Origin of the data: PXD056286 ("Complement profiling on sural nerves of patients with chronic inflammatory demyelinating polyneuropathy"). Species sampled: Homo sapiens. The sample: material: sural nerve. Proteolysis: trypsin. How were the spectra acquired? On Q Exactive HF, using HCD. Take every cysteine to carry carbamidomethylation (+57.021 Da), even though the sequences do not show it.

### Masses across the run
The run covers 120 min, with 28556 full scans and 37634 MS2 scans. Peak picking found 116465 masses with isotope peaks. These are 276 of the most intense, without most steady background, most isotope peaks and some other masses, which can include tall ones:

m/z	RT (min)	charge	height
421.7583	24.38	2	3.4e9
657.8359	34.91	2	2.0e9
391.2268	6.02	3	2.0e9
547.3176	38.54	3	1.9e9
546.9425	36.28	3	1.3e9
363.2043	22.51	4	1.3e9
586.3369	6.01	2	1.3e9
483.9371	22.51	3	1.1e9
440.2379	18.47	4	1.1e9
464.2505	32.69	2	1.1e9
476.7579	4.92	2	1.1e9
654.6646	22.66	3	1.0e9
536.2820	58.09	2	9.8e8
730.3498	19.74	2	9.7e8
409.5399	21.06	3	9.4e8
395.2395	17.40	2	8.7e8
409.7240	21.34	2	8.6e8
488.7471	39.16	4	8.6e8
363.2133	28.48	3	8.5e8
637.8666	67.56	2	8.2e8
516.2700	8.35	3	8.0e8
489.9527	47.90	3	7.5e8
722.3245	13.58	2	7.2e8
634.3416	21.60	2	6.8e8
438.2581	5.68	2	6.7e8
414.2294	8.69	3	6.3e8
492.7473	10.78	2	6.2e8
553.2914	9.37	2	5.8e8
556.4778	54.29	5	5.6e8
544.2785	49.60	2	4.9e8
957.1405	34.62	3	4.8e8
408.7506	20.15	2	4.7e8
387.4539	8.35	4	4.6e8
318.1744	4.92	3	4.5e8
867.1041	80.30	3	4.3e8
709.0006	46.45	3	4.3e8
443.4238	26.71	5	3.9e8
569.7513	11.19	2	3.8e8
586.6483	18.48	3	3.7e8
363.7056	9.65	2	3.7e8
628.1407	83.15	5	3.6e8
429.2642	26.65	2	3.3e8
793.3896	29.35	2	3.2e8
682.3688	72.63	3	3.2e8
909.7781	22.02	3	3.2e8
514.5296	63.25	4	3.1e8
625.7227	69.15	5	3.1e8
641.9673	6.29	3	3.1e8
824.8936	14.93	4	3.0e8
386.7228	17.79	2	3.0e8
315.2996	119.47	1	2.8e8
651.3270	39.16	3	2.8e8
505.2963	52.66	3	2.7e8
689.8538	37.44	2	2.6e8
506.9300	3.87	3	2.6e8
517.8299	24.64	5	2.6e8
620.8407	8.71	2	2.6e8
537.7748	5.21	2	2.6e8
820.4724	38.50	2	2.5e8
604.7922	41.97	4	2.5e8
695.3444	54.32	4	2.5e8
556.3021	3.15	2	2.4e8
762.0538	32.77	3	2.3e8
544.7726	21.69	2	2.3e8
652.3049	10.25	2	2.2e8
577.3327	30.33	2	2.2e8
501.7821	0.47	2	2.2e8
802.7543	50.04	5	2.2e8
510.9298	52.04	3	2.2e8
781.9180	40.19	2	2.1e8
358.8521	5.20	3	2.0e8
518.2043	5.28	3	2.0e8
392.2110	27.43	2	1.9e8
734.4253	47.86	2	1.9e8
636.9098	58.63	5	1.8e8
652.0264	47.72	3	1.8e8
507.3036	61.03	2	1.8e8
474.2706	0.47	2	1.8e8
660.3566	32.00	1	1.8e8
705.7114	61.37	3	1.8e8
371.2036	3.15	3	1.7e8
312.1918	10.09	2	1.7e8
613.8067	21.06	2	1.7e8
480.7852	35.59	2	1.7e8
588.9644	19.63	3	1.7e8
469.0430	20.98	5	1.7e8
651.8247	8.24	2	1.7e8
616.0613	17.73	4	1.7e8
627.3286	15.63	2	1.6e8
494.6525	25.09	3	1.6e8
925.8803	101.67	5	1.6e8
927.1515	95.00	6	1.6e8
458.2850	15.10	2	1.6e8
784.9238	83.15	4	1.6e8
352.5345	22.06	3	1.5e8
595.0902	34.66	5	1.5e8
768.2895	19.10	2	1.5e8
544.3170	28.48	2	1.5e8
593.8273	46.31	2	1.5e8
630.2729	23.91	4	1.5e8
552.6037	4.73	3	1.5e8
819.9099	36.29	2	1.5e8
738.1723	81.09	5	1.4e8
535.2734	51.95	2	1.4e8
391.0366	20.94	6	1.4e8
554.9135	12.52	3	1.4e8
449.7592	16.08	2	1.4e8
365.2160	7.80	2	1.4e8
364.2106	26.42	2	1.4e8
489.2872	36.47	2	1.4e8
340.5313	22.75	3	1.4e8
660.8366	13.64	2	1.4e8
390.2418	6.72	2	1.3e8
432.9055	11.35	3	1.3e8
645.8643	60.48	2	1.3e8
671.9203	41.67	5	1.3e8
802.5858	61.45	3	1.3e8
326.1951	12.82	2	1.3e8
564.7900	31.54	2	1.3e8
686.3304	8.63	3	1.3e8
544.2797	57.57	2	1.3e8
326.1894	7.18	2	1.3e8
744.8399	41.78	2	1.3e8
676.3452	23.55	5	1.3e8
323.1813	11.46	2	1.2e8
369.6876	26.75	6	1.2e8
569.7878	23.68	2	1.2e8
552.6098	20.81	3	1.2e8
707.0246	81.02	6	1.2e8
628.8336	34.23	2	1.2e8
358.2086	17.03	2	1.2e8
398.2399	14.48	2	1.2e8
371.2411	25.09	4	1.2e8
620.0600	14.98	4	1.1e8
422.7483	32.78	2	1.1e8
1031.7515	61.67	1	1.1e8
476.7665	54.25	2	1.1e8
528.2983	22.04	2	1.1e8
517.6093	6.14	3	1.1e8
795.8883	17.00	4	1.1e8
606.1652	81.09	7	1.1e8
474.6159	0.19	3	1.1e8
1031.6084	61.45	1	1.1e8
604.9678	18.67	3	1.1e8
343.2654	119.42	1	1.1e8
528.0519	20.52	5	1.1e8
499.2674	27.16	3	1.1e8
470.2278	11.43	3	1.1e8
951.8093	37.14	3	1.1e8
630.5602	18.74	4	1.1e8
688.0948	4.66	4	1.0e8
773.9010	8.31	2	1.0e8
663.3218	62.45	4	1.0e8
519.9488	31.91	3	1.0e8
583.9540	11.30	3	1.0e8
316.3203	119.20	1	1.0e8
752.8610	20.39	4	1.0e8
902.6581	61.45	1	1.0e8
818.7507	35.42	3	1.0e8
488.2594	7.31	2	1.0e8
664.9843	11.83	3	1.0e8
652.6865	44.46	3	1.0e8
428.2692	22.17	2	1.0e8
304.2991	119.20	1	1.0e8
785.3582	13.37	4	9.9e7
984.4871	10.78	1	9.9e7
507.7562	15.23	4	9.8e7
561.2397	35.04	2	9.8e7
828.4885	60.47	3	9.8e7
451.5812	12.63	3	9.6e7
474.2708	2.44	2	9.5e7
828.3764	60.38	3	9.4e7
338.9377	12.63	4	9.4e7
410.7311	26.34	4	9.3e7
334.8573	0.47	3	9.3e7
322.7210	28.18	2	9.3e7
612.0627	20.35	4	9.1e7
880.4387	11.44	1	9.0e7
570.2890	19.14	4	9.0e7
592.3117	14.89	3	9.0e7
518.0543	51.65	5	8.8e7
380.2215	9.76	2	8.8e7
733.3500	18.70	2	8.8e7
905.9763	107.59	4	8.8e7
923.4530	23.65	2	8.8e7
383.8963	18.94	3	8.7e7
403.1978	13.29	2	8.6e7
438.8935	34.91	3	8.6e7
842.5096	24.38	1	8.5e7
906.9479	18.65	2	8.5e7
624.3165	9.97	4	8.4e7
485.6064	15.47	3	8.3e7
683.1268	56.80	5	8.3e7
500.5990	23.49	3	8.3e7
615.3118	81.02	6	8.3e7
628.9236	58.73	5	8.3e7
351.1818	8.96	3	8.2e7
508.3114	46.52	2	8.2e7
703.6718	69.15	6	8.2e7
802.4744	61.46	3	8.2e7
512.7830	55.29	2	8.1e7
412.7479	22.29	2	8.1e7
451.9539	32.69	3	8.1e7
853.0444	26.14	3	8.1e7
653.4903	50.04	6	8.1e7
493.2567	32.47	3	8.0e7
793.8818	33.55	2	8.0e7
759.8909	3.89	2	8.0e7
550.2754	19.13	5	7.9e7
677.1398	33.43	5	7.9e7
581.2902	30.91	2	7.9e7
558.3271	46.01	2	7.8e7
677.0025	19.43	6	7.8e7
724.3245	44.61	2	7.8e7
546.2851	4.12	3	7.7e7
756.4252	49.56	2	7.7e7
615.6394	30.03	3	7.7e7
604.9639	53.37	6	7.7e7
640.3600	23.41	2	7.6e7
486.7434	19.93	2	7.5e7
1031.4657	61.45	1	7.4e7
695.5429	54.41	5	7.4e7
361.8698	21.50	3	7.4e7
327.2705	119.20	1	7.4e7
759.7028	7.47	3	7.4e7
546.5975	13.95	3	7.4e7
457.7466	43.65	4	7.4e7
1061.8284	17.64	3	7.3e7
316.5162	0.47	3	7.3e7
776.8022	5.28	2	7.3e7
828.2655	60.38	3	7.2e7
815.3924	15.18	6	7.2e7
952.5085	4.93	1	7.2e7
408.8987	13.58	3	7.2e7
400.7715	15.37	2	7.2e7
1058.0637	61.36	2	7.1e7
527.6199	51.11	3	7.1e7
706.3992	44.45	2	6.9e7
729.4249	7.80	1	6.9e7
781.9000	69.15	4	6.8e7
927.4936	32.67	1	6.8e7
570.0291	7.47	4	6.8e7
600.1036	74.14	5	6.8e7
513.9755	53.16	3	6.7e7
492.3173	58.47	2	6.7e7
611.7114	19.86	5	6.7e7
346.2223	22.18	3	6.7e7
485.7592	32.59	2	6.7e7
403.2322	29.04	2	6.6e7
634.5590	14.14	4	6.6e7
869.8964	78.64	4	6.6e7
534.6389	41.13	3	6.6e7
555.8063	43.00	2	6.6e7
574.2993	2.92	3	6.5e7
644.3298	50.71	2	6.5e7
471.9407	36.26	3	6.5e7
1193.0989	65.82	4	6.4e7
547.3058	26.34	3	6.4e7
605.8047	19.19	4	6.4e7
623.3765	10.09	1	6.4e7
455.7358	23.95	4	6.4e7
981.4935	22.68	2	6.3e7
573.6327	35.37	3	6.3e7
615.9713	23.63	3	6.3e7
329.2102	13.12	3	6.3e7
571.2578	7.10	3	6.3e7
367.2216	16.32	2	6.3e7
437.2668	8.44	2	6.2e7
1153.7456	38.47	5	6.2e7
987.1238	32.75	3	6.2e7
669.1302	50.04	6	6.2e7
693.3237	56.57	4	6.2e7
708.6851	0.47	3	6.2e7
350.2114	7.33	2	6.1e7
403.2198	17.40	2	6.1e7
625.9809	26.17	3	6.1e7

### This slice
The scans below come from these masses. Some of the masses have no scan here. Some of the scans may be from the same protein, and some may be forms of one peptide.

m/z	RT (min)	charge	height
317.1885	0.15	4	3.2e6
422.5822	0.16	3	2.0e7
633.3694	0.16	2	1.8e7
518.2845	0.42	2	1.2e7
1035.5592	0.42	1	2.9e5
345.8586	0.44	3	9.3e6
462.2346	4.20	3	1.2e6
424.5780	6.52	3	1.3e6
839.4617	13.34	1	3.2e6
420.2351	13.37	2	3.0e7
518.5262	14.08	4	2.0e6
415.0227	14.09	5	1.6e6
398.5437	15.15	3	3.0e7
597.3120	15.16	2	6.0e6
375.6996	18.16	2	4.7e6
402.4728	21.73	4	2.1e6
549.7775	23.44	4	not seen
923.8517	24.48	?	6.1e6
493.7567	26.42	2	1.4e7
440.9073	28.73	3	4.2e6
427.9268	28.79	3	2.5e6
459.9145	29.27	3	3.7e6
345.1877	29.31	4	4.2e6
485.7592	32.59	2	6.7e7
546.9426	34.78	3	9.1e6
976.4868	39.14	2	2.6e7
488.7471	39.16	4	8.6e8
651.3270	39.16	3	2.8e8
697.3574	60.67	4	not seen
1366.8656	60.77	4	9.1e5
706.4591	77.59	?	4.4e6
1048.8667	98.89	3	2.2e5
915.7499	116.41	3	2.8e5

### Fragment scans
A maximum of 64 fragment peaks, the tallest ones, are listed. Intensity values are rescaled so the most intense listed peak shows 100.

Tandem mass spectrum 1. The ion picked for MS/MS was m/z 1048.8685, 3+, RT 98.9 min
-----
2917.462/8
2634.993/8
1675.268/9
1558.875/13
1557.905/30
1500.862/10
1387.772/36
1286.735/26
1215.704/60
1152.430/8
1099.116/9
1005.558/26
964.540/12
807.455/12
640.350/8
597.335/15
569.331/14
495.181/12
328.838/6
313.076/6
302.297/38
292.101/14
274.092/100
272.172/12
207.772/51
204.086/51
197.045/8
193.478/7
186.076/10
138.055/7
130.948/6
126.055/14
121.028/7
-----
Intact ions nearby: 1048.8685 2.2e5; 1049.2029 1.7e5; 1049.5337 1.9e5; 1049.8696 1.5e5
Sequences that fit: not identified

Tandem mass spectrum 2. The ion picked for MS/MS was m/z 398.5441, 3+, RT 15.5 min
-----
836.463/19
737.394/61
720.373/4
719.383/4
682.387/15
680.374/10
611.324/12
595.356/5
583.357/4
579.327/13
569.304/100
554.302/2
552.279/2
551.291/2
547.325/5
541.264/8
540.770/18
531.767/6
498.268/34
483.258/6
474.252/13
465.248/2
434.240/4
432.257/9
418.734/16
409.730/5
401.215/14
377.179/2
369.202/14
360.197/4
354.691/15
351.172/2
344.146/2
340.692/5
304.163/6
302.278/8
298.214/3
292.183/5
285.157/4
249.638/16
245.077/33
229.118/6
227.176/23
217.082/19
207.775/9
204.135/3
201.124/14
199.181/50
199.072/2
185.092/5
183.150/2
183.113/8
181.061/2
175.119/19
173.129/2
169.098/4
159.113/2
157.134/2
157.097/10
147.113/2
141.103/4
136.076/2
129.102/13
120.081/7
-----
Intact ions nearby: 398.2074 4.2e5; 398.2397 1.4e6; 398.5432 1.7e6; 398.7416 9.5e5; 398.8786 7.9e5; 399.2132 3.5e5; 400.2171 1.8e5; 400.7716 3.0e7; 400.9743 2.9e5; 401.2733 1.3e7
Sequences that fit:
* IDEVGTFKER [secure, 99%]
Fragment ions: [(120.081, "immonium F"), (175.119, "y1"), (201.124, "a2"), (229.118, "b2"), (304.163, "y2"), (340.692, "y5 2+"), (344.146, "DEV internal"), (360.197, "y6-H2O 2+"), (369.202, "y6 2+"), (409.730, "y7-H2O 2+"), (418.734, "y7 2+"), (432.257, "y3"), (434.240, "GTFK internal"), (474.252, "y8-H2O 2+"), (483.258, "y8 2+"), (531.767, "y9-H2O 2+"), (540.770, "y9 2+"), (579.327, "y4"), (680.374, "y5"), (719.383, "y6-H2O"), (720.373, "y6-NH3"), (737.394, "y6"), (836.463, "y7")]

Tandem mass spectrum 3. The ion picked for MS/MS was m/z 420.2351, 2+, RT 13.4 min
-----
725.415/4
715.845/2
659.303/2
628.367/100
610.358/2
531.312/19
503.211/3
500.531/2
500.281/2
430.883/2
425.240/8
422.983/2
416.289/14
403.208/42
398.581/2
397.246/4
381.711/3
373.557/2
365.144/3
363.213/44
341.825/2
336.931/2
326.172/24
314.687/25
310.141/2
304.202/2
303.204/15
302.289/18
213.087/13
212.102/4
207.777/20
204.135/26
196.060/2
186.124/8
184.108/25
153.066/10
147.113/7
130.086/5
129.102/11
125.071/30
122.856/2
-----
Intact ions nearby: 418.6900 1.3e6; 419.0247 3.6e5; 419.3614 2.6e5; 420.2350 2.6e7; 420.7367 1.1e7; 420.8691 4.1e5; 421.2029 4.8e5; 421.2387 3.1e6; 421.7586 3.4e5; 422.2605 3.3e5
Sequences that fit:
* NPPDIVGK [secure, 99%]
Fragment ions: [(129.102, "y1-H2O"), (130.086, "y1-NH3"), (147.113, "y1"), (184.108, "a2"), (186.124, "y2-H2O"), (204.135, "y2"), (212.102, "b2"), (213.087, "PD internal"), (303.204, "y3"), (310.141, "PPD internal"), (314.687, "y6 2+"), (326.172, "PDI internal"), (363.213, "y7 2+"), (416.289, "y4"), (425.240, "PDIV internal"), (531.312, "y5"), (610.358, "y6-H2O"), (628.367, "y6"), (725.415, "y7")]

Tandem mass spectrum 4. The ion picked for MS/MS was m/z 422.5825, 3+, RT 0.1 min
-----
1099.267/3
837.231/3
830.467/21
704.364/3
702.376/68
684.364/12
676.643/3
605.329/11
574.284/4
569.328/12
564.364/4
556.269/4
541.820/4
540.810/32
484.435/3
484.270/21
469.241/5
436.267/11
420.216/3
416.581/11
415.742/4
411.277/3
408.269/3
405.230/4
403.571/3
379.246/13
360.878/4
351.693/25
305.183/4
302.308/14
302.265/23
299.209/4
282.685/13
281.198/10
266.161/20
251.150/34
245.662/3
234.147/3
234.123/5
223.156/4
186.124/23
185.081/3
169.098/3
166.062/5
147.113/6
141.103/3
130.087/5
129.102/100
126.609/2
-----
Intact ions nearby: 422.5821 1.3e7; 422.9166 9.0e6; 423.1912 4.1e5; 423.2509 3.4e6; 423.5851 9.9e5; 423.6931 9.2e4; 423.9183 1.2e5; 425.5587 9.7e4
Sequences that fit:
* GKLHKPGKDASK [secure, 99%]
Fragment ions: [(129.102, "y1-H2O"), (130.087, "y1-NH3"), (141.103, "b3-H2O 2+"), (147.113, "y1"), (169.098, "b2-NH3"), (186.124, "b2"), (223.156, "LH-CO internal"), (234.147, "y2"), (251.150, "LH internal"), (266.161, "HK internal"), (281.198, "b3-H2O"), (282.685, "b5 2+"), (299.209, "b3"), (305.183, "y3"), (351.693, "y7 2+"), (360.878, "y10 3+"), (379.246, "KLH internal"), (415.742, "y8 2+"), (416.581, "prec-H2O 3+"), (420.216, "y4"), (436.267, "b4"), (469.241, "PGKDA internal"), (484.270, "y9 2+"), (540.810, "y10 2+"), (564.364, "b5"), (605.329, "y6"), (684.364, "y7-H2O"), (702.376, "y7"), (830.467, "y8")]

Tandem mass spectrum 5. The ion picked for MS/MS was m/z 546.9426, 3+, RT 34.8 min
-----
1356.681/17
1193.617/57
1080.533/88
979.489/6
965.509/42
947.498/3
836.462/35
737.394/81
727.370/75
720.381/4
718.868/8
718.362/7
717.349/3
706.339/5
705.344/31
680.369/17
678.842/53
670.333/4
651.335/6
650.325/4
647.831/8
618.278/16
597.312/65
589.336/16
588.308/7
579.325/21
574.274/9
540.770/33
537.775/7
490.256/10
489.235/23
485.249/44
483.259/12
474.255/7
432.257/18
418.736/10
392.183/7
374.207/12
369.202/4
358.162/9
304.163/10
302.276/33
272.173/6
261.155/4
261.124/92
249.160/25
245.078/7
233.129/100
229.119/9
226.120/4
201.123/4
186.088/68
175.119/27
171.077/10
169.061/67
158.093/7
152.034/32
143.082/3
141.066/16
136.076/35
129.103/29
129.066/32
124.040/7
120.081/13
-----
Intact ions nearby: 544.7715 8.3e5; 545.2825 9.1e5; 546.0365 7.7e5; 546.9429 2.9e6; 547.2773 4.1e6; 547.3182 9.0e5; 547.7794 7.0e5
Compared with scan 2, the neutral mass is about 445.20 Da heavier. The peaks in common include scan 2's y4, y5, y6, y6 2+, y7, y7 2+, y8 2+ and y9 2+.
Sequences that fit:
* GQPYIDEVGTFKER [secure, 99%]
Fragment ions: [(120.081, "immonium F"), (136.076, "immonium Y"), (158.093, "a2"), (169.061, "b2-NH3"), (175.119, "y1"), (186.088, "b2"), (201.123, "ID-CO internal"), (226.120, "QP internal"), (229.119, "ID internal"), (233.129, "PY-CO internal"), (245.078, "DE internal"), (261.124, "PY internal"), (304.163, "y2"), (358.162, "IDE internal"), (369.202, "y6 2+"), (374.207, "PYI internal"), (392.183, "YID internal"), (418.736, "y7 2+"), (432.257, "y3"), (474.255, "y8-H2O 2+"), (483.259, "y8 2+"), (485.249, "y12 3+"), (489.235, "PYID internal"), (540.770, "y9 2+"), (579.325, "y4"), (588.308, "y10-H2O 2+"), (597.312, "y10 2+"), (618.278, "PYIDE internal"), (670.333, "y11-NH3 2+"), (678.842, "y11 2+"), (680.369, "y5"), (717.349, "PYIDEV internal"), (718.362, "y12-H2O 2+"), (718.868, "y12-H2O 2+ 13C"), (727.370, "y12 2+"), (737.394, "y6"), (836.462, "y7"), (947.498, "y8-H2O"), (965.509, "y8"), (1080.533, "y9"), (1193.617, "y10"), (1356.681, "y11")]

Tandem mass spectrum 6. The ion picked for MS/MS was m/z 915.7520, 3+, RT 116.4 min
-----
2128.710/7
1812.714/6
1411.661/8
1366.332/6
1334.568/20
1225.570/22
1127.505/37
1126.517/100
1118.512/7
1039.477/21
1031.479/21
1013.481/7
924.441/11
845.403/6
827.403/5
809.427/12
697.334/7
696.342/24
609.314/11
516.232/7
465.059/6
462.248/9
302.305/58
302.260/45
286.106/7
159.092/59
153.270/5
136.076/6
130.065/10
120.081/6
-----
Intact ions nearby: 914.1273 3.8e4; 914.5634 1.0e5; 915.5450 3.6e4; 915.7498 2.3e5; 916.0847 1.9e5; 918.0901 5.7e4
Sequences that fit:
* VTLHCSFWSSEWVSDDISFTWR [secure, 99%]
Fragment ions: [(120.081, "immonium F"), (159.092, "immonium W"), (462.248, "y3"), (516.232, "b8 2+"), (609.314, "y4"), (696.342, "y5"), (697.334, "y11-H2O 2+"), (809.427, "y6"), (827.403, "b7-H2O"), (845.403, "b7"), (924.441, "y7"), (1013.481, "b8-H2O"), (1031.479, "b8"), (1039.477, "y8"), (1118.512, "b9"), (1126.517, "y9"), (1225.570, "y10"), (1334.568, "b11"), (1411.661, "y11")]

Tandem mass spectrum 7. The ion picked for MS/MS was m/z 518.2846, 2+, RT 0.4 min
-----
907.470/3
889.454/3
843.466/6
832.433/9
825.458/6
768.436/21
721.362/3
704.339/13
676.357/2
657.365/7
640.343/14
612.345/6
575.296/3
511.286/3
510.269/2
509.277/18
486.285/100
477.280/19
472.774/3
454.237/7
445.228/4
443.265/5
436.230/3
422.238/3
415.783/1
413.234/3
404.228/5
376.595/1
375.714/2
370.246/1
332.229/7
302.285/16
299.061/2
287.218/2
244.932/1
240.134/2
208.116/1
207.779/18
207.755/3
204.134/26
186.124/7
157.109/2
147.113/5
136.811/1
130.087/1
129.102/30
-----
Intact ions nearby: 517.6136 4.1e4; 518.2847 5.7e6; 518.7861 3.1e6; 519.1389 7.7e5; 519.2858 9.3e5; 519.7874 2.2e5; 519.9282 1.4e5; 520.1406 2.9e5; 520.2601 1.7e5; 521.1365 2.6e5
Sequences that fit:
* RLSAM(ox)EKGK [secure, 99%]
Fragment ions: [(129.102, "y1-H2O"), (130.087, "y1-NH3"), (147.113, "y1"), (186.124, "y2-H2O"), (204.134, "y2"), (332.229, "y3"), (436.230, "b8-H2O 2+"), (443.265, "y4-H2O"), (445.228, "b8 2+"), (486.285, "prec-CH4SO 2+"), (509.277, "prec-H2O 2+"), (575.296, "b5"), (640.343, "b6-CH4SO"), (704.339, "b6"), (768.436, "b7-CH4SO"), (825.458, "b8-CH4SO"), (832.433, "b7"), (889.454, "b8")]

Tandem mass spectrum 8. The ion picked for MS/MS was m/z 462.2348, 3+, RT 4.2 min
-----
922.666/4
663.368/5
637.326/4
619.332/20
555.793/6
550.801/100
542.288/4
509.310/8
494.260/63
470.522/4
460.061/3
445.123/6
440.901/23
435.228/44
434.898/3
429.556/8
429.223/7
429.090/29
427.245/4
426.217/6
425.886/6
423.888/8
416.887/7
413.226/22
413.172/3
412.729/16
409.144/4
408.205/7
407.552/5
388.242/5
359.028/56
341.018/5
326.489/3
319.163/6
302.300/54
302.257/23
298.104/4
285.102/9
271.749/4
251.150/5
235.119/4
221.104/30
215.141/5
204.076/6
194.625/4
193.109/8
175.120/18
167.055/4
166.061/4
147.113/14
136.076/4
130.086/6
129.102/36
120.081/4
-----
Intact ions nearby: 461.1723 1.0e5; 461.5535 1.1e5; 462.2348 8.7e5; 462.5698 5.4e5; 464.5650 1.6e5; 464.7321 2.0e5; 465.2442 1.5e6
Sequences that fit:
* M(ox)HLYGLHEGRR [secure, 99%]
Fragment ions: [(136.076, "immonium Y"), (175.120, "y1"), (194.625, "y3 2+"), (221.104, "b2-CH4SO"), (285.102, "b2"), (319.163, "y5-NH3 2+"), (388.242, "y3"), (412.729, "y7 2+"), (413.226, "y10 3+"), (440.901, "prec-CH4SO 3+"), (494.260, "y8 2+"), (542.288, "y9-NH3 2+"), (550.801, "y9 2+"), (619.332, "y10 2+")]

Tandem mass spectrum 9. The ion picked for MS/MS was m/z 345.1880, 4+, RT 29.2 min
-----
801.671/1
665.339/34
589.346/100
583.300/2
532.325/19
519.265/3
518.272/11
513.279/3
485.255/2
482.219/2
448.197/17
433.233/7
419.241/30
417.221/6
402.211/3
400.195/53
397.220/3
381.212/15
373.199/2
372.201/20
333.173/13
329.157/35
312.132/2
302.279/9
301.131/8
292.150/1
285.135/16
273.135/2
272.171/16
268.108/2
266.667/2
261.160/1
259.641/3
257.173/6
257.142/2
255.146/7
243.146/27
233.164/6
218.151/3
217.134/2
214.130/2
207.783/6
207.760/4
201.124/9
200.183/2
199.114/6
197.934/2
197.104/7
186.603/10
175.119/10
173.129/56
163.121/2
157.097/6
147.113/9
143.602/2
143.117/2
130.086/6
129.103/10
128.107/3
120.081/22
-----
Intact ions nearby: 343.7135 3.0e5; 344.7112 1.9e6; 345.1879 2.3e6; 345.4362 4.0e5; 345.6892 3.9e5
Sequences that fit:
* GRDAISIFHYAK [secure, 99%]
Fragment ions: [(120.081, "immonium F"), (129.103, "y1-H2O"), (130.086, "y1-NH3"), (147.113, "y1"), (197.104, "b2-NH3"), (201.124, "y2-NH3"), (214.130, "b2"), (218.151, "y2"), (257.142, "b5 2+"), (259.641, "y4 2+"), (292.150, "b6-NH3 2+"), (312.132, "b3-NH3"), (329.157, "b3"), (333.173, "y5 2+"), (372.201, "a4"), (381.212, "y3"), (400.195, "b4"), (433.233, "y7 2+"), (448.197, "FHY internal"), (485.255, "SIFH internal"), (513.279, "b5"), (518.272, "y4"), (665.339, "y5")]

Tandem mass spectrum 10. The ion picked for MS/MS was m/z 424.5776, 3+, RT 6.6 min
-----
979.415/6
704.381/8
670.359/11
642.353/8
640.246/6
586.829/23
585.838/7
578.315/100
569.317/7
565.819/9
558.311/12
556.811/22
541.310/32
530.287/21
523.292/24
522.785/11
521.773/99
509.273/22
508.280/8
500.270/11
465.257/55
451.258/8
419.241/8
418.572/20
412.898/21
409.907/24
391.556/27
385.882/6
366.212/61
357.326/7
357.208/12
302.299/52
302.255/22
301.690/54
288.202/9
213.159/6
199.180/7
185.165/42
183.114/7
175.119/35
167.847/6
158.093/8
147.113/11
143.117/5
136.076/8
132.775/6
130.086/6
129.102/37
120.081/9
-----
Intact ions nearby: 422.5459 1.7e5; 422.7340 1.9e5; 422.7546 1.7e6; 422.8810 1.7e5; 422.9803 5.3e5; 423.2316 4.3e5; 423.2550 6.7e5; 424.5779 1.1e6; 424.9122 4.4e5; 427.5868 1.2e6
Sequences that fit:
* VLGRDETGRLR [secure, 99%]
Fragment ions: [(158.093, "y1-NH3"), (175.119, "y1"), (185.165, "a2"), (213.159, "b2"), (288.202, "y2"), (301.690, "y5 2+"), (357.208, "y6-H2O 2+"), (366.212, "y6 2+"), (391.556, "y10 3+"), (418.572, "prec-H2O 3+"), (521.773, "y9-NH3 2+"), (530.287, "y9 2+"), (541.310, "b5"), (578.315, "y10-NH3 2+"), (586.829, "y10 2+"), (642.353, "a6"), (670.359, "b6")]

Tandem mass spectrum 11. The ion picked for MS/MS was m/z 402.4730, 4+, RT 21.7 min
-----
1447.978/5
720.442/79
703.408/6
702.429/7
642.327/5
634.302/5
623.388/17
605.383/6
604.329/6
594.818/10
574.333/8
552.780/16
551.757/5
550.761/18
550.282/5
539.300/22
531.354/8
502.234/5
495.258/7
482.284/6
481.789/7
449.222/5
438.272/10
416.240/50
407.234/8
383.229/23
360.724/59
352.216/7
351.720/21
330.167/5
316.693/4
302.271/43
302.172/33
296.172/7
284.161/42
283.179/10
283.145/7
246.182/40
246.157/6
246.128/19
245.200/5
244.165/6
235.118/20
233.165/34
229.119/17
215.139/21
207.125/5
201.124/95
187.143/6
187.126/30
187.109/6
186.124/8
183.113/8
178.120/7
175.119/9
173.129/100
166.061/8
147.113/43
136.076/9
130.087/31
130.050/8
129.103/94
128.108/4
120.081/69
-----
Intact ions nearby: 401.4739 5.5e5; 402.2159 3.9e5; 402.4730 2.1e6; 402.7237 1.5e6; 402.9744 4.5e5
Sequences that fit:
* TVTVEDLEPGKKYK [secure, 99%]
Fragment ions: [(129.103, "y1-H2O"), (130.087, "y1-NH3"), (136.076, "immonium Y"), (147.113, "y1"), (173.129, "a2"), (183.113, "b2-H2O"), (186.124, "GK internal"), (201.124, "b2"), (229.119, "VE internal"), (283.179, "PGK internal"), (284.161, "b3-H2O"), (302.172, "b3"), (330.167, "TVE internal"), (360.724, "y6 2+"), (383.229, "b4-H2O"), (416.240, "y7-H2O 2+"), (438.272, "y3"), (481.789, "y8 2+"), (539.300, "y9 2+"), (574.333, "PGKKY internal"), (594.818, "y10-H2O 2+"), (623.388, "y5"), (720.442, "y6")]

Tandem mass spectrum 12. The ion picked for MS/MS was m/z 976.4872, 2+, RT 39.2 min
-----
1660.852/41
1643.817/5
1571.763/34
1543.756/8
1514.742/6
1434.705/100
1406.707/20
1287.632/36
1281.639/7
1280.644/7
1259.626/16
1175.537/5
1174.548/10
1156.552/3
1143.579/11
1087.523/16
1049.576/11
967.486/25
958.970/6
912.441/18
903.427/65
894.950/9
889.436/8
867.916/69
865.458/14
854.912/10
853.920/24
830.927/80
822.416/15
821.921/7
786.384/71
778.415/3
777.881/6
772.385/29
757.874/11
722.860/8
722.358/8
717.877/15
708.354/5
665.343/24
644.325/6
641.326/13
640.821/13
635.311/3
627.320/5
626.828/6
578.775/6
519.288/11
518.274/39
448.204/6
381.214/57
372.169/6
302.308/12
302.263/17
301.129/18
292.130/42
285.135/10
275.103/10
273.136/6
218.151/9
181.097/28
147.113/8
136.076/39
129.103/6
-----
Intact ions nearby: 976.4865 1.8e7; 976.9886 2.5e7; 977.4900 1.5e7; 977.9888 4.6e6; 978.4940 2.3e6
Compared with scan 9, this peptide measures about 574.24 Da heavier. Recurring here: scan 9's y1, y2, y3, y4 and y5. Shifted by that mass: scan 9's b5 to 1087.523 (b10 here).
Sequences that fit:
* YQPEGGRDAISIFHYAK [secure, 99%]
Fragment ions: [(129.103, "y1-H2O"), (136.076, "immonium Y"), (147.113, "y1"), (218.151, "y2"), (273.136, "HY-CO internal"), (275.103, "b2-NH3"), (285.135, "FH internal"), (292.130, "b2"), (301.129, "HY internal"), (372.169, "HYA internal"), (381.214, "y3"), (518.274, "y4"), (578.775, "b11-H2O 2+"), (635.311, "b12-H2O 2+"), (644.325, "b12 2+"), (665.343, "y5"), (717.877, "y13 2+"), (777.881, "b14-NH3 2+"), (786.384, "b14 2+"), (821.921, "y15-H2O 2+"), (822.416, "y15-NH3 2+"), (830.927, "y15 2+"), (865.458, "y7"), (867.916, "b15 2+"), (894.950, "y16 2+"), (903.427, "b16 2+"), (967.486, "prec-H2O 2+"), (1049.576, "y9"), (1087.523, "b10"), (1156.552, "b11-H2O"), (1174.548, "b11"), (1287.632, "b12"), (1406.707, "a13"), (1434.705, "b13"), (1571.763, "b14"), (1643.817, "y15-NH3"), (1660.852, "y15")]

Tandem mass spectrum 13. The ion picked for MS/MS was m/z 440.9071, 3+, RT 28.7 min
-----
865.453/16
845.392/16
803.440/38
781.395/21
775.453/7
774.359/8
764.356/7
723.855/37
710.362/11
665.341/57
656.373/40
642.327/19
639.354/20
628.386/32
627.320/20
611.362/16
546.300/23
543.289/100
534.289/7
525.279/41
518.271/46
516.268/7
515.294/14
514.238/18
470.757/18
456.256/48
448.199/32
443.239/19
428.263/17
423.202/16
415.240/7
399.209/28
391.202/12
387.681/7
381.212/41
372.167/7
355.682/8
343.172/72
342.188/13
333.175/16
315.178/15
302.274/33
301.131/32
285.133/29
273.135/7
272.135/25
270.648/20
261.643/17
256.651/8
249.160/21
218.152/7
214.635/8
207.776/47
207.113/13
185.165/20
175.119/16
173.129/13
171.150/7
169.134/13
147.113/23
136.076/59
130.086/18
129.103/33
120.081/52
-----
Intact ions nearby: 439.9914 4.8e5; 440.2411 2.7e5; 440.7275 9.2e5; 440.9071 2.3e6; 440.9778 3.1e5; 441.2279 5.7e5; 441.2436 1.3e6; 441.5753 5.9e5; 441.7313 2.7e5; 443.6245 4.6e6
Compared with scan 9, the neutral mass is about 57.02 Da lighter. Shared peaks include that scan's y1, y2, y3, y4, y5 and y5 2+. Moved by the same mass: that scan's b3 to 272.135 (b2 here), b4 to 343.172 (b3 here), b5 to 456.256 (b4 here).
Sequences that fit:
* RDAISIFHYAK [secure, 99%]
Fragment ions: [(120.081, "immonium F"), (129.103, "y1-H2O"), (130.086, "y1-NH3"), (136.076, "immonium Y"), (147.113, "y1"), (218.152, "y2"), (272.135, "b2"), (273.135, "HY-CO internal"), (285.133, "FH internal"), (301.131, "HY internal"), (315.178, "a3"), (333.175, "y5 2+"), (343.172, "b3"), (372.167, "HYA internal"), (381.212, "y3"), (428.263, "a4"), (448.199, "FHY internal"), (456.256, "b4"), (470.757, "b8 2+"), (515.294, "a5"), (518.271, "y4"), (525.279, "b5-H2O"), (543.289, "b5"), (656.373, "b6"), (665.341, "y5"), (803.440, "b7"), (865.453, "y7")]

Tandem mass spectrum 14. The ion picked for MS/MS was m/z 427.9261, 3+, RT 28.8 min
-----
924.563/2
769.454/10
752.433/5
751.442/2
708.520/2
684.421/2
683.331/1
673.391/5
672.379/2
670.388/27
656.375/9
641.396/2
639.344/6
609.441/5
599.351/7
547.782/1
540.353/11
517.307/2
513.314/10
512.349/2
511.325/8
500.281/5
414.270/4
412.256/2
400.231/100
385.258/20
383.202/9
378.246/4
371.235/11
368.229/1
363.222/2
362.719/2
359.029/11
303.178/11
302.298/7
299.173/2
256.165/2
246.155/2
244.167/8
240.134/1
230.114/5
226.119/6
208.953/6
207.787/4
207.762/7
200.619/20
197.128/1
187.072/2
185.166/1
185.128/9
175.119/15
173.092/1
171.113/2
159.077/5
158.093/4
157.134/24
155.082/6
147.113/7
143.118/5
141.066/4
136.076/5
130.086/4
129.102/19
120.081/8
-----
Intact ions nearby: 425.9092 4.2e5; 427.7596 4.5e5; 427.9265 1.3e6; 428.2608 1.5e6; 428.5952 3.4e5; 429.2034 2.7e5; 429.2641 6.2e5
Sequences that fit:
* TQKLQGLIPGAR [secure, 99%]
Fragment ions: [(143.118, "GL-CO internal"), (155.082, "PG internal"), (158.093, "y1-NH3"), (171.113, "GL internal"), (175.119, "y1"), (200.619, "y4 2+"), (226.119, "PGA internal"), (230.114, "b2"), (246.155, "y2"), (299.173, "LQG internal"), (303.178, "y3"), (383.202, "y4-NH3"), (400.231, "y4"), (412.256, "LQGL internal"), (513.314, "y5"), (599.351, "b5"), (639.344, "b6-NH3"), (656.375, "b6"), (751.442, "b7-H2O"), (752.433, "b7-NH3"), (769.454, "b7"), (924.563, "y9")]
Further peaks fit a co-eluting peptide: AIAVDPLR (2+, m/z 427.76): b2 185.128, b3 256.165, y3 385.258, y4 500.281, y6 670.388

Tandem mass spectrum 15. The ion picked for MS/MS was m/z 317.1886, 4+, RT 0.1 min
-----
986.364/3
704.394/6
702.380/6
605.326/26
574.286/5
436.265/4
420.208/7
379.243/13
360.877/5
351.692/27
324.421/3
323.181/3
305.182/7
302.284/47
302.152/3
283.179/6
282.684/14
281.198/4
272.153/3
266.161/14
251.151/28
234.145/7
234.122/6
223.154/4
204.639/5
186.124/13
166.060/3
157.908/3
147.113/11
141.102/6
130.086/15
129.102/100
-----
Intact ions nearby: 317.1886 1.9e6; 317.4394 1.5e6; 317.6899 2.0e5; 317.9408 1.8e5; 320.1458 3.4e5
The same neutral mass as scan 4, in a different charge state and at about the same time. Recurring here: that scan's y1, y2, y3, y4, y6, y7, y7 2+ and y10 3+.
Sequences that fit:
* GKLHKPGKDASK [secure, 99%]
Fragment ions: [(129.102, "y1-H2O"), (130.086, "y1-NH3"), (141.102, "b3-H2O 2+"), (147.113, "y1"), (186.124, "b2"), (234.145, "y2"), (281.198, "b3-H2O"), (282.684, "b5 2+"), (305.182, "y3"), (323.181, "y9 3+"), (351.692, "y7 2+"), (360.877, "y10 3+"), (379.243, "KLH internal"), (420.208, "y4"), (436.265, "b4"), (605.326, "y6"), (702.380, "y7")]

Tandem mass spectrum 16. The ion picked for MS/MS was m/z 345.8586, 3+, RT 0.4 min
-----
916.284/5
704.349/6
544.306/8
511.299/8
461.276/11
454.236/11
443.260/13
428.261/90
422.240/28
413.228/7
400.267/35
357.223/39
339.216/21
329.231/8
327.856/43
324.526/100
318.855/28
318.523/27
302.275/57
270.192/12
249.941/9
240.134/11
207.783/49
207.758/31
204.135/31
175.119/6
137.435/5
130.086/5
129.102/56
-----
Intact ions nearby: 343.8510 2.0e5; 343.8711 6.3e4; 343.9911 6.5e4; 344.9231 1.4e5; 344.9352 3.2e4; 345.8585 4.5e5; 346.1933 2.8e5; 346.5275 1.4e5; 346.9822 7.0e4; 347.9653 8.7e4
Sequences that fit:
* RLSAM(ox)EKGK [secure, 99%]
Fragment ions: [(129.102, "y1-H2O"), (130.086, "y1-NH3"), (204.135, "y2"), (270.192, "b2"), (324.526, "prec-CH4SO 3+"), (329.231, "a3"), (339.216, "b3-H2O"), (357.223, "b3"), (400.267, "a4"), (428.261, "b4"), (443.260, "y4-H2O"), (461.276, "y4"), (511.299, "b5-CH4SO"), (544.306, "y5-CH4SO"), (704.349, "b6")]

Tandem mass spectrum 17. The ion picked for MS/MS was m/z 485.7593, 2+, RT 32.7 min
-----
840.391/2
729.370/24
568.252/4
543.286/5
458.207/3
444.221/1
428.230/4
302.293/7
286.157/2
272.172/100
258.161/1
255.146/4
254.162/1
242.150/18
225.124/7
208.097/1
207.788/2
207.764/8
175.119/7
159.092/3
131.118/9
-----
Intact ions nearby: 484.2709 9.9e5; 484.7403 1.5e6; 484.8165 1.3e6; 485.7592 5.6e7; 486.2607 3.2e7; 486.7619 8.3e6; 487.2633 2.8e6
Sequences that fit:
* IQWVGDPR [secure, 99%]
Fragment ions: [(159.092, "immonium W"), (175.119, "y1"), (225.124, "b2-NH3"), (242.150, "b2"), (254.162, "y2-H2O"), (255.146, "y2-NH3"), (258.161, "WV-CO internal"), (272.172, "y2"), (286.157, "WV internal"), (428.230, "b3"), (444.221, "y4"), (458.207, "WVGD internal"), (543.286, "y5"), (729.370, "y6")]

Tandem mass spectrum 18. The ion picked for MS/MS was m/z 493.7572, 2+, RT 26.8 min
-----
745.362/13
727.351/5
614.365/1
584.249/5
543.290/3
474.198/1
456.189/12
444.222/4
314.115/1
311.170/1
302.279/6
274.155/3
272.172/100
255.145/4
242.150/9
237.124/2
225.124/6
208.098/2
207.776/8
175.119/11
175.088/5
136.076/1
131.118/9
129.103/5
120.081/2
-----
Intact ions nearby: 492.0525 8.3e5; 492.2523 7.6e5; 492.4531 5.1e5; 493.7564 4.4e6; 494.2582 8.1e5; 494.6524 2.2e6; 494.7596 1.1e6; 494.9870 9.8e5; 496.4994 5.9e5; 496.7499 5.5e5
Relative to scan 17, the neutral mass is about 16.00 Da heavier. Recurring here: that scan's b2, y1 and y2. Shifted by that mass: scan 17's b3 to 444.222, y6 to 745.362.
Sequences that fit:
* IQW(ox)VGDPR [favoured, 75%]
Fragment ions: [(175.119, "y1"), (225.124, "b2-NH3"), (242.150, "b2"), (255.145, "y2-NH3"), (272.172, "y2"), (444.222, "b3"), (474.198, "W(ox)VGD internal"), (543.290, "b4"), (727.351, "y6-H2O"), (745.362, "y6")]

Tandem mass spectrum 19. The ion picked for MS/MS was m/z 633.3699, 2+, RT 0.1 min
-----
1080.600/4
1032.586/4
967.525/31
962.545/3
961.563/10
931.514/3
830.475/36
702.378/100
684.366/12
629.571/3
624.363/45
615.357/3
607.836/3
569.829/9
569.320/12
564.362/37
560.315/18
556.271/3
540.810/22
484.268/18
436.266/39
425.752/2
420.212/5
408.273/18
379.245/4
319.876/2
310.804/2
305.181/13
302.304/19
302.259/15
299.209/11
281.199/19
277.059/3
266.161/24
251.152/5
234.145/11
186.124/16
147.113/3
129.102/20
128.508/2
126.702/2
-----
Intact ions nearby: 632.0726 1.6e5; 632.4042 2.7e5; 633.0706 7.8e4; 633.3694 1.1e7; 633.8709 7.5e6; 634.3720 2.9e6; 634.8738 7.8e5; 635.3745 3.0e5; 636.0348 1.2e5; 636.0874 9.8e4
Same neutral mass as scan 15, at another charge and at about the same time. Shared peaks include scan 15's b2, b4, y1, y2, y3, y4 and y7.
Sequences that fit:
* GKLHKPGKDASK [secure, 99%]
Fragment ions: [(129.102, "y1-H2O"), (147.113, "y1"), (186.124, "b2"), (234.145, "y2"), (251.152, "LH internal"), (266.161, "HK internal"), (281.199, "b3-H2O"), (299.209, "b3"), (305.181, "y3"), (379.245, "KLH internal"), (408.273, "a4"), (420.212, "y4"), (436.266, "b4"), (484.268, "y9 2+"), (540.810, "y10 2+"), (556.271, "PGKDAS internal"), (560.315, "b11 2+"), (564.362, "b5"), (624.363, "prec-H2O 2+"), (684.366, "y7-H2O"), (702.378, "y7"), (830.475, "y8"), (961.563, "b9"), (967.525, "y9"), (1032.586, "b10"), (1080.600, "y10")]

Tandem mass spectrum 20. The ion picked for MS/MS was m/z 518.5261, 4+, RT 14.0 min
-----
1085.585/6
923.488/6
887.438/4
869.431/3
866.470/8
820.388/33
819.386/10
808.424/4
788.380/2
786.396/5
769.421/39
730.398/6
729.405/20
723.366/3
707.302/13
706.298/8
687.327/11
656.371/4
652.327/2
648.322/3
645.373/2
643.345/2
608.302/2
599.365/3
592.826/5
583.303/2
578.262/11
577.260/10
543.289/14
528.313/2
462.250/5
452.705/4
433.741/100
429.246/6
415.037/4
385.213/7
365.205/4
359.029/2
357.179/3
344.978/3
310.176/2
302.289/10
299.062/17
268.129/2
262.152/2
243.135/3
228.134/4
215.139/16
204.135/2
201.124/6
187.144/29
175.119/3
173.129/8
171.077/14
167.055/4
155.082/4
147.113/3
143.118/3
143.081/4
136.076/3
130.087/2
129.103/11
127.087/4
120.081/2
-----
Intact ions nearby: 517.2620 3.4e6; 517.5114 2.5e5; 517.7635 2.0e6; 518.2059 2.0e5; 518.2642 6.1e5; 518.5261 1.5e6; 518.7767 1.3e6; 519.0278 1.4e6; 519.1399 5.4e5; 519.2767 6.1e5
Sequences that fit:
* VGGKESEVTVGGLEPGHKYK [probable, 90%]
Fragment ions: [(129.103, "a2"), (130.087, "y1-NH3"), (136.076, "immonium Y"), (147.113, "y1"), (310.176, "y2"), (365.205, "y6 2+"), (462.250, "y13 3+"), (543.289, "y10 2+"), (592.826, "y11 2+"), (643.345, "y12 2+"), (687.327, "b7"), (729.405, "y6"), (786.396, "b8"), (808.424, "b17-H2O 2+"), (869.431, "b9-H2O"), (887.438, "b9"), (1085.585, "y10")]

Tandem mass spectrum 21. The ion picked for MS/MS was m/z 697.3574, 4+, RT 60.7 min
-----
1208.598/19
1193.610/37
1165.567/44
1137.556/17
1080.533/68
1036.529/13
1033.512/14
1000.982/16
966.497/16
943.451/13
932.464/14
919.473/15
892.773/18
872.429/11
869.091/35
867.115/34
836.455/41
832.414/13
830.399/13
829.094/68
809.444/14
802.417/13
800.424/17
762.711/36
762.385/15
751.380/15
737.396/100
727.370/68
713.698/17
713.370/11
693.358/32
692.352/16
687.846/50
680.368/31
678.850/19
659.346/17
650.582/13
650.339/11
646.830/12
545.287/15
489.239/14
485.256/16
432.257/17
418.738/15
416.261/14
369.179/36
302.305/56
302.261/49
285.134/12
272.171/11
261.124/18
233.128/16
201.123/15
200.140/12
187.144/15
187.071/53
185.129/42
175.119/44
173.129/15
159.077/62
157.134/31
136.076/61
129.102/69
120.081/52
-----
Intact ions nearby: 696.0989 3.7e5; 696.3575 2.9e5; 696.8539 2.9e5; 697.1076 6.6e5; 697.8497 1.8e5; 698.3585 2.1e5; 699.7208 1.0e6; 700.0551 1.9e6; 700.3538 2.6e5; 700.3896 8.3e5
Sequences that fit:
* DAISIFHYAKGQPYIDEVGTFKER with an M+2 precursor [secure, 99%]
Fragment ions: [(120.081, "immonium F"), (136.076, "immonium Y"), (157.134, "AI-CO internal"), (159.077, "a2"), (173.129, "IS-CO internal"), (175.119, "y1"), (185.129, "AI internal"), (187.071, "b2"), (200.140, "AK internal"), (201.123, "IS internal"), (233.128, "PY-CO internal"), (261.124, "PY internal"), (285.134, "FH internal"), (369.179, "b4-H2O"), (418.738, "y7 2+"), (432.257, "y3"), (485.256, "y12 3+"), (489.239, "PYID internal"), (650.339, "y22 4+"), (678.850, "y11 2+"), (680.368, "y5"), (692.352, "prec-H2O 4+"), (713.370, "y18 3+"), (727.370, "y12 2+"), (737.396, "y6"), (762.385, "y19 3+"), (829.094, "y21 3+"), (836.455, "y7"), (919.473, "y16 2+"), (1080.533, "y9"), (1193.610, "y10")]

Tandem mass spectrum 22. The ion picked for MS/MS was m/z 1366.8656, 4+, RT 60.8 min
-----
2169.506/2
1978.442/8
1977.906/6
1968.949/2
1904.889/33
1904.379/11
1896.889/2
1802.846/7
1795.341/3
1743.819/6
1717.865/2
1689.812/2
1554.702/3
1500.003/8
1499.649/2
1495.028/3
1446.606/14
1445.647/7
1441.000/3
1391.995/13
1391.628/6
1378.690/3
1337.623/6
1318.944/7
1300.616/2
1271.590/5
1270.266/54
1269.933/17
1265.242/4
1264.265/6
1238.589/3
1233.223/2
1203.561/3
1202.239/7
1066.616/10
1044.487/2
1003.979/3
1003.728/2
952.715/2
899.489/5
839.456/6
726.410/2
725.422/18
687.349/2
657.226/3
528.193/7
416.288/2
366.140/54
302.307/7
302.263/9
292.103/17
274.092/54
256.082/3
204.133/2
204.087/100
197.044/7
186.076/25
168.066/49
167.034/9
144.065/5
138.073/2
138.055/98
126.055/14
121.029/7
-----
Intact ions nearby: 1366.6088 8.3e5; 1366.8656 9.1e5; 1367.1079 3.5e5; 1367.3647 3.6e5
Sequences that fit:
* WKDGSIVIHNLDYSDNGTFTCDVKNPPDIVGK with an N-glycan of about 1858 Da, composition not settled, taking the precursor as the M+2 isotope peak [probable, 90%]
Fragment ions: [(138.055, "HexNAc fragment oxonium"), (144.065, "HexNAc fragment oxonium"), (168.066, "HexNAc-2H2O oxonium"), (186.076, "HexNAc-H2O oxonium"), (204.087, "HexNAc oxonium"), (204.133, "y2"), (366.140, "HexHexNAc oxonium"), (416.288, "y4"), (528.193, "Hex2HexNAc oxonium"), (687.349, "b6"), (725.422, "y7"), (839.456, "y8"), (899.489, "b8"), (952.715, "Y1 4+"), (1066.616, "y10"), (1202.239, "Y0 3+"), (1269.933, "Y1 3+"), (1270.266, "Y1 3+ 13C"), (1337.623, "Y2 3+"), (1378.690, "b12"), (1391.628, "Y3 3+"), (1445.647, "Y4 3+"), (1743.819, "b15"), (1802.846, "Y0 2+"), (1896.889, "b17-H2O"), (1904.379, "Y1 2+"), (1904.889, "Y1 2+ 13C")]

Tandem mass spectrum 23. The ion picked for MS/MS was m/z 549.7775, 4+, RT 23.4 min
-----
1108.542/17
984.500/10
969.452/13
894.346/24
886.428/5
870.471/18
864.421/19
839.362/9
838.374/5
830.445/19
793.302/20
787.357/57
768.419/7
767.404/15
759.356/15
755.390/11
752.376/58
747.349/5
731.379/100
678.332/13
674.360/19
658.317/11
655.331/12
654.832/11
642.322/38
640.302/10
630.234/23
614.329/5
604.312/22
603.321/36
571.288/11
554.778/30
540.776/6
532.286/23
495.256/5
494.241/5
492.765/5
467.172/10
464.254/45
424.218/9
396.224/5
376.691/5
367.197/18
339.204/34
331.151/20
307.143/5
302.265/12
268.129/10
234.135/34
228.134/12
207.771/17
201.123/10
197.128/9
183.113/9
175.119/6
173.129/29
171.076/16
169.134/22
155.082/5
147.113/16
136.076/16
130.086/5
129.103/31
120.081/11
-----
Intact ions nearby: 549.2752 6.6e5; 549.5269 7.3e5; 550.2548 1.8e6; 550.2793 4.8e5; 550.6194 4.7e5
Sequences that fit:
* VRGEESEVTVGGLEPGCKYK with an M+2 precursor [probable, 90%]
Fragment ions: [(120.081, "b2-NH3 2+"), (129.103, "y1-H2O"), (130.086, "y1-NH3"), (136.076, "immonium Y"), (147.113, "y1"), (228.134, "GGL internal"), (376.691, "y6 2+"), (494.241, "b9 2+"), (554.778, "y10 2+"), (571.288, "b5"), (604.312, "y11 2+"), (640.302, "b6-H2O"), (654.832, "y12 2+"), (655.331, "y5"), (658.317, "b6"), (752.376, "y6"), (787.357, "b7"), (886.428, "b8"), (969.452, "b9-H2O"), (1108.542, "y10")]

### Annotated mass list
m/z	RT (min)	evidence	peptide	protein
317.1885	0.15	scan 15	GKLHKPGKDASK	MPZ
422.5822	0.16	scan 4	GKLHKPGKDASK	MPZ
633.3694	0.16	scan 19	GKLHKPGKDASK	MPZ
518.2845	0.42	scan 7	RLSAM(ox)EKGK	MPZ
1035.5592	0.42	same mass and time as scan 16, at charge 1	RLSAM(ox)EKGK	MPZ
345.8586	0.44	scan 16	RLSAM(ox)EKGK	MPZ
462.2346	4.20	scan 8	M(ox)HLYGLHEGRR	TNXB
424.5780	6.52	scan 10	VLGRDETGRLR	TNXB
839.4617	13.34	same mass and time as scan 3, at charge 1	NPPDIVGK	MPZ
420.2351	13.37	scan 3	NPPDIVGK	MPZ
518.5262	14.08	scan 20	VGGKESEVTVGGLEPGHKYK	TNXB
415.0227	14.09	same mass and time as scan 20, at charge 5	VGGKESEVTVGGLEPGHKYK	TNXB
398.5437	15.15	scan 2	IDEVGTFKER	MPZ
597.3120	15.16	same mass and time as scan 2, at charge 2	IDEVGTFKER	MPZ
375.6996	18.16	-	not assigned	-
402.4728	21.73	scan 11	TVTVEDLEPGKKYK	TNXB
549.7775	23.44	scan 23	VRGEESEVTVGGLEPGCKYK with an M+2 precursor	TNXB
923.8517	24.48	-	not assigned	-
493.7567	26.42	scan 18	IQW(ox)VGDPR (uncertain)	MPZ, if the peptide is right
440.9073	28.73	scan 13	RDAISIFHYAK	MPZ
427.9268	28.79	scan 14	TQKLQGLIPGAR	TNXB
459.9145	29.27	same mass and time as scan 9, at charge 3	GRDAISIFHYAK	MPZ
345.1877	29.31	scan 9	GRDAISIFHYAK	MPZ
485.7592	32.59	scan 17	IQWVGDPR	MPZ
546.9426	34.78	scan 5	GQPYIDEVGTFKER	MPZ
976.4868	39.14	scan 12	YQPEGGRDAISIFHYAK	MPZ
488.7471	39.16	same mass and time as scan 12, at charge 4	YQPEGGRDAISIFHYAK	MPZ
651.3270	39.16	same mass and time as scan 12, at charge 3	YQPEGGRDAISIFHYAK	MPZ
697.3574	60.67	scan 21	DAISIFHYAKGQPYIDEVGTFKER with an M+2 precursor	MPZ
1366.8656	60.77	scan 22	WKDGSIVIHNLDYSDNGTFTCDVKNPPDIVGK, glycosylated (about 1858 Da of glycan, composition uncertain), taking the precursor as the M+2 isotope peak	MPZ
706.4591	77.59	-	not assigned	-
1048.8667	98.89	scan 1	not assigned	-
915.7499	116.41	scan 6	VTLHCSFWSSEWVSDDISFTWR	MPZ

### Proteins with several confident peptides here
- Scans 2, 3, 4, 5, 6, 7, 9, 12, 13, 15, 16, 17, 19, 21 and 22: 12 peptides of Myelin protein P0 (MPZ, P25189). These scans cover residues 46-138 and 193-211 of its 248 residues. Scan 18 may belong here too.
- Scans 8, 10, 11, 14, 20 and 23: 6 peptides of Tenascin-X (TNXB, P22105). These scans cover residues 968-978, 1418-1437, 2161-2171, 2998-3017, 3501-3514 and 3809-3820 of its 4244 residues.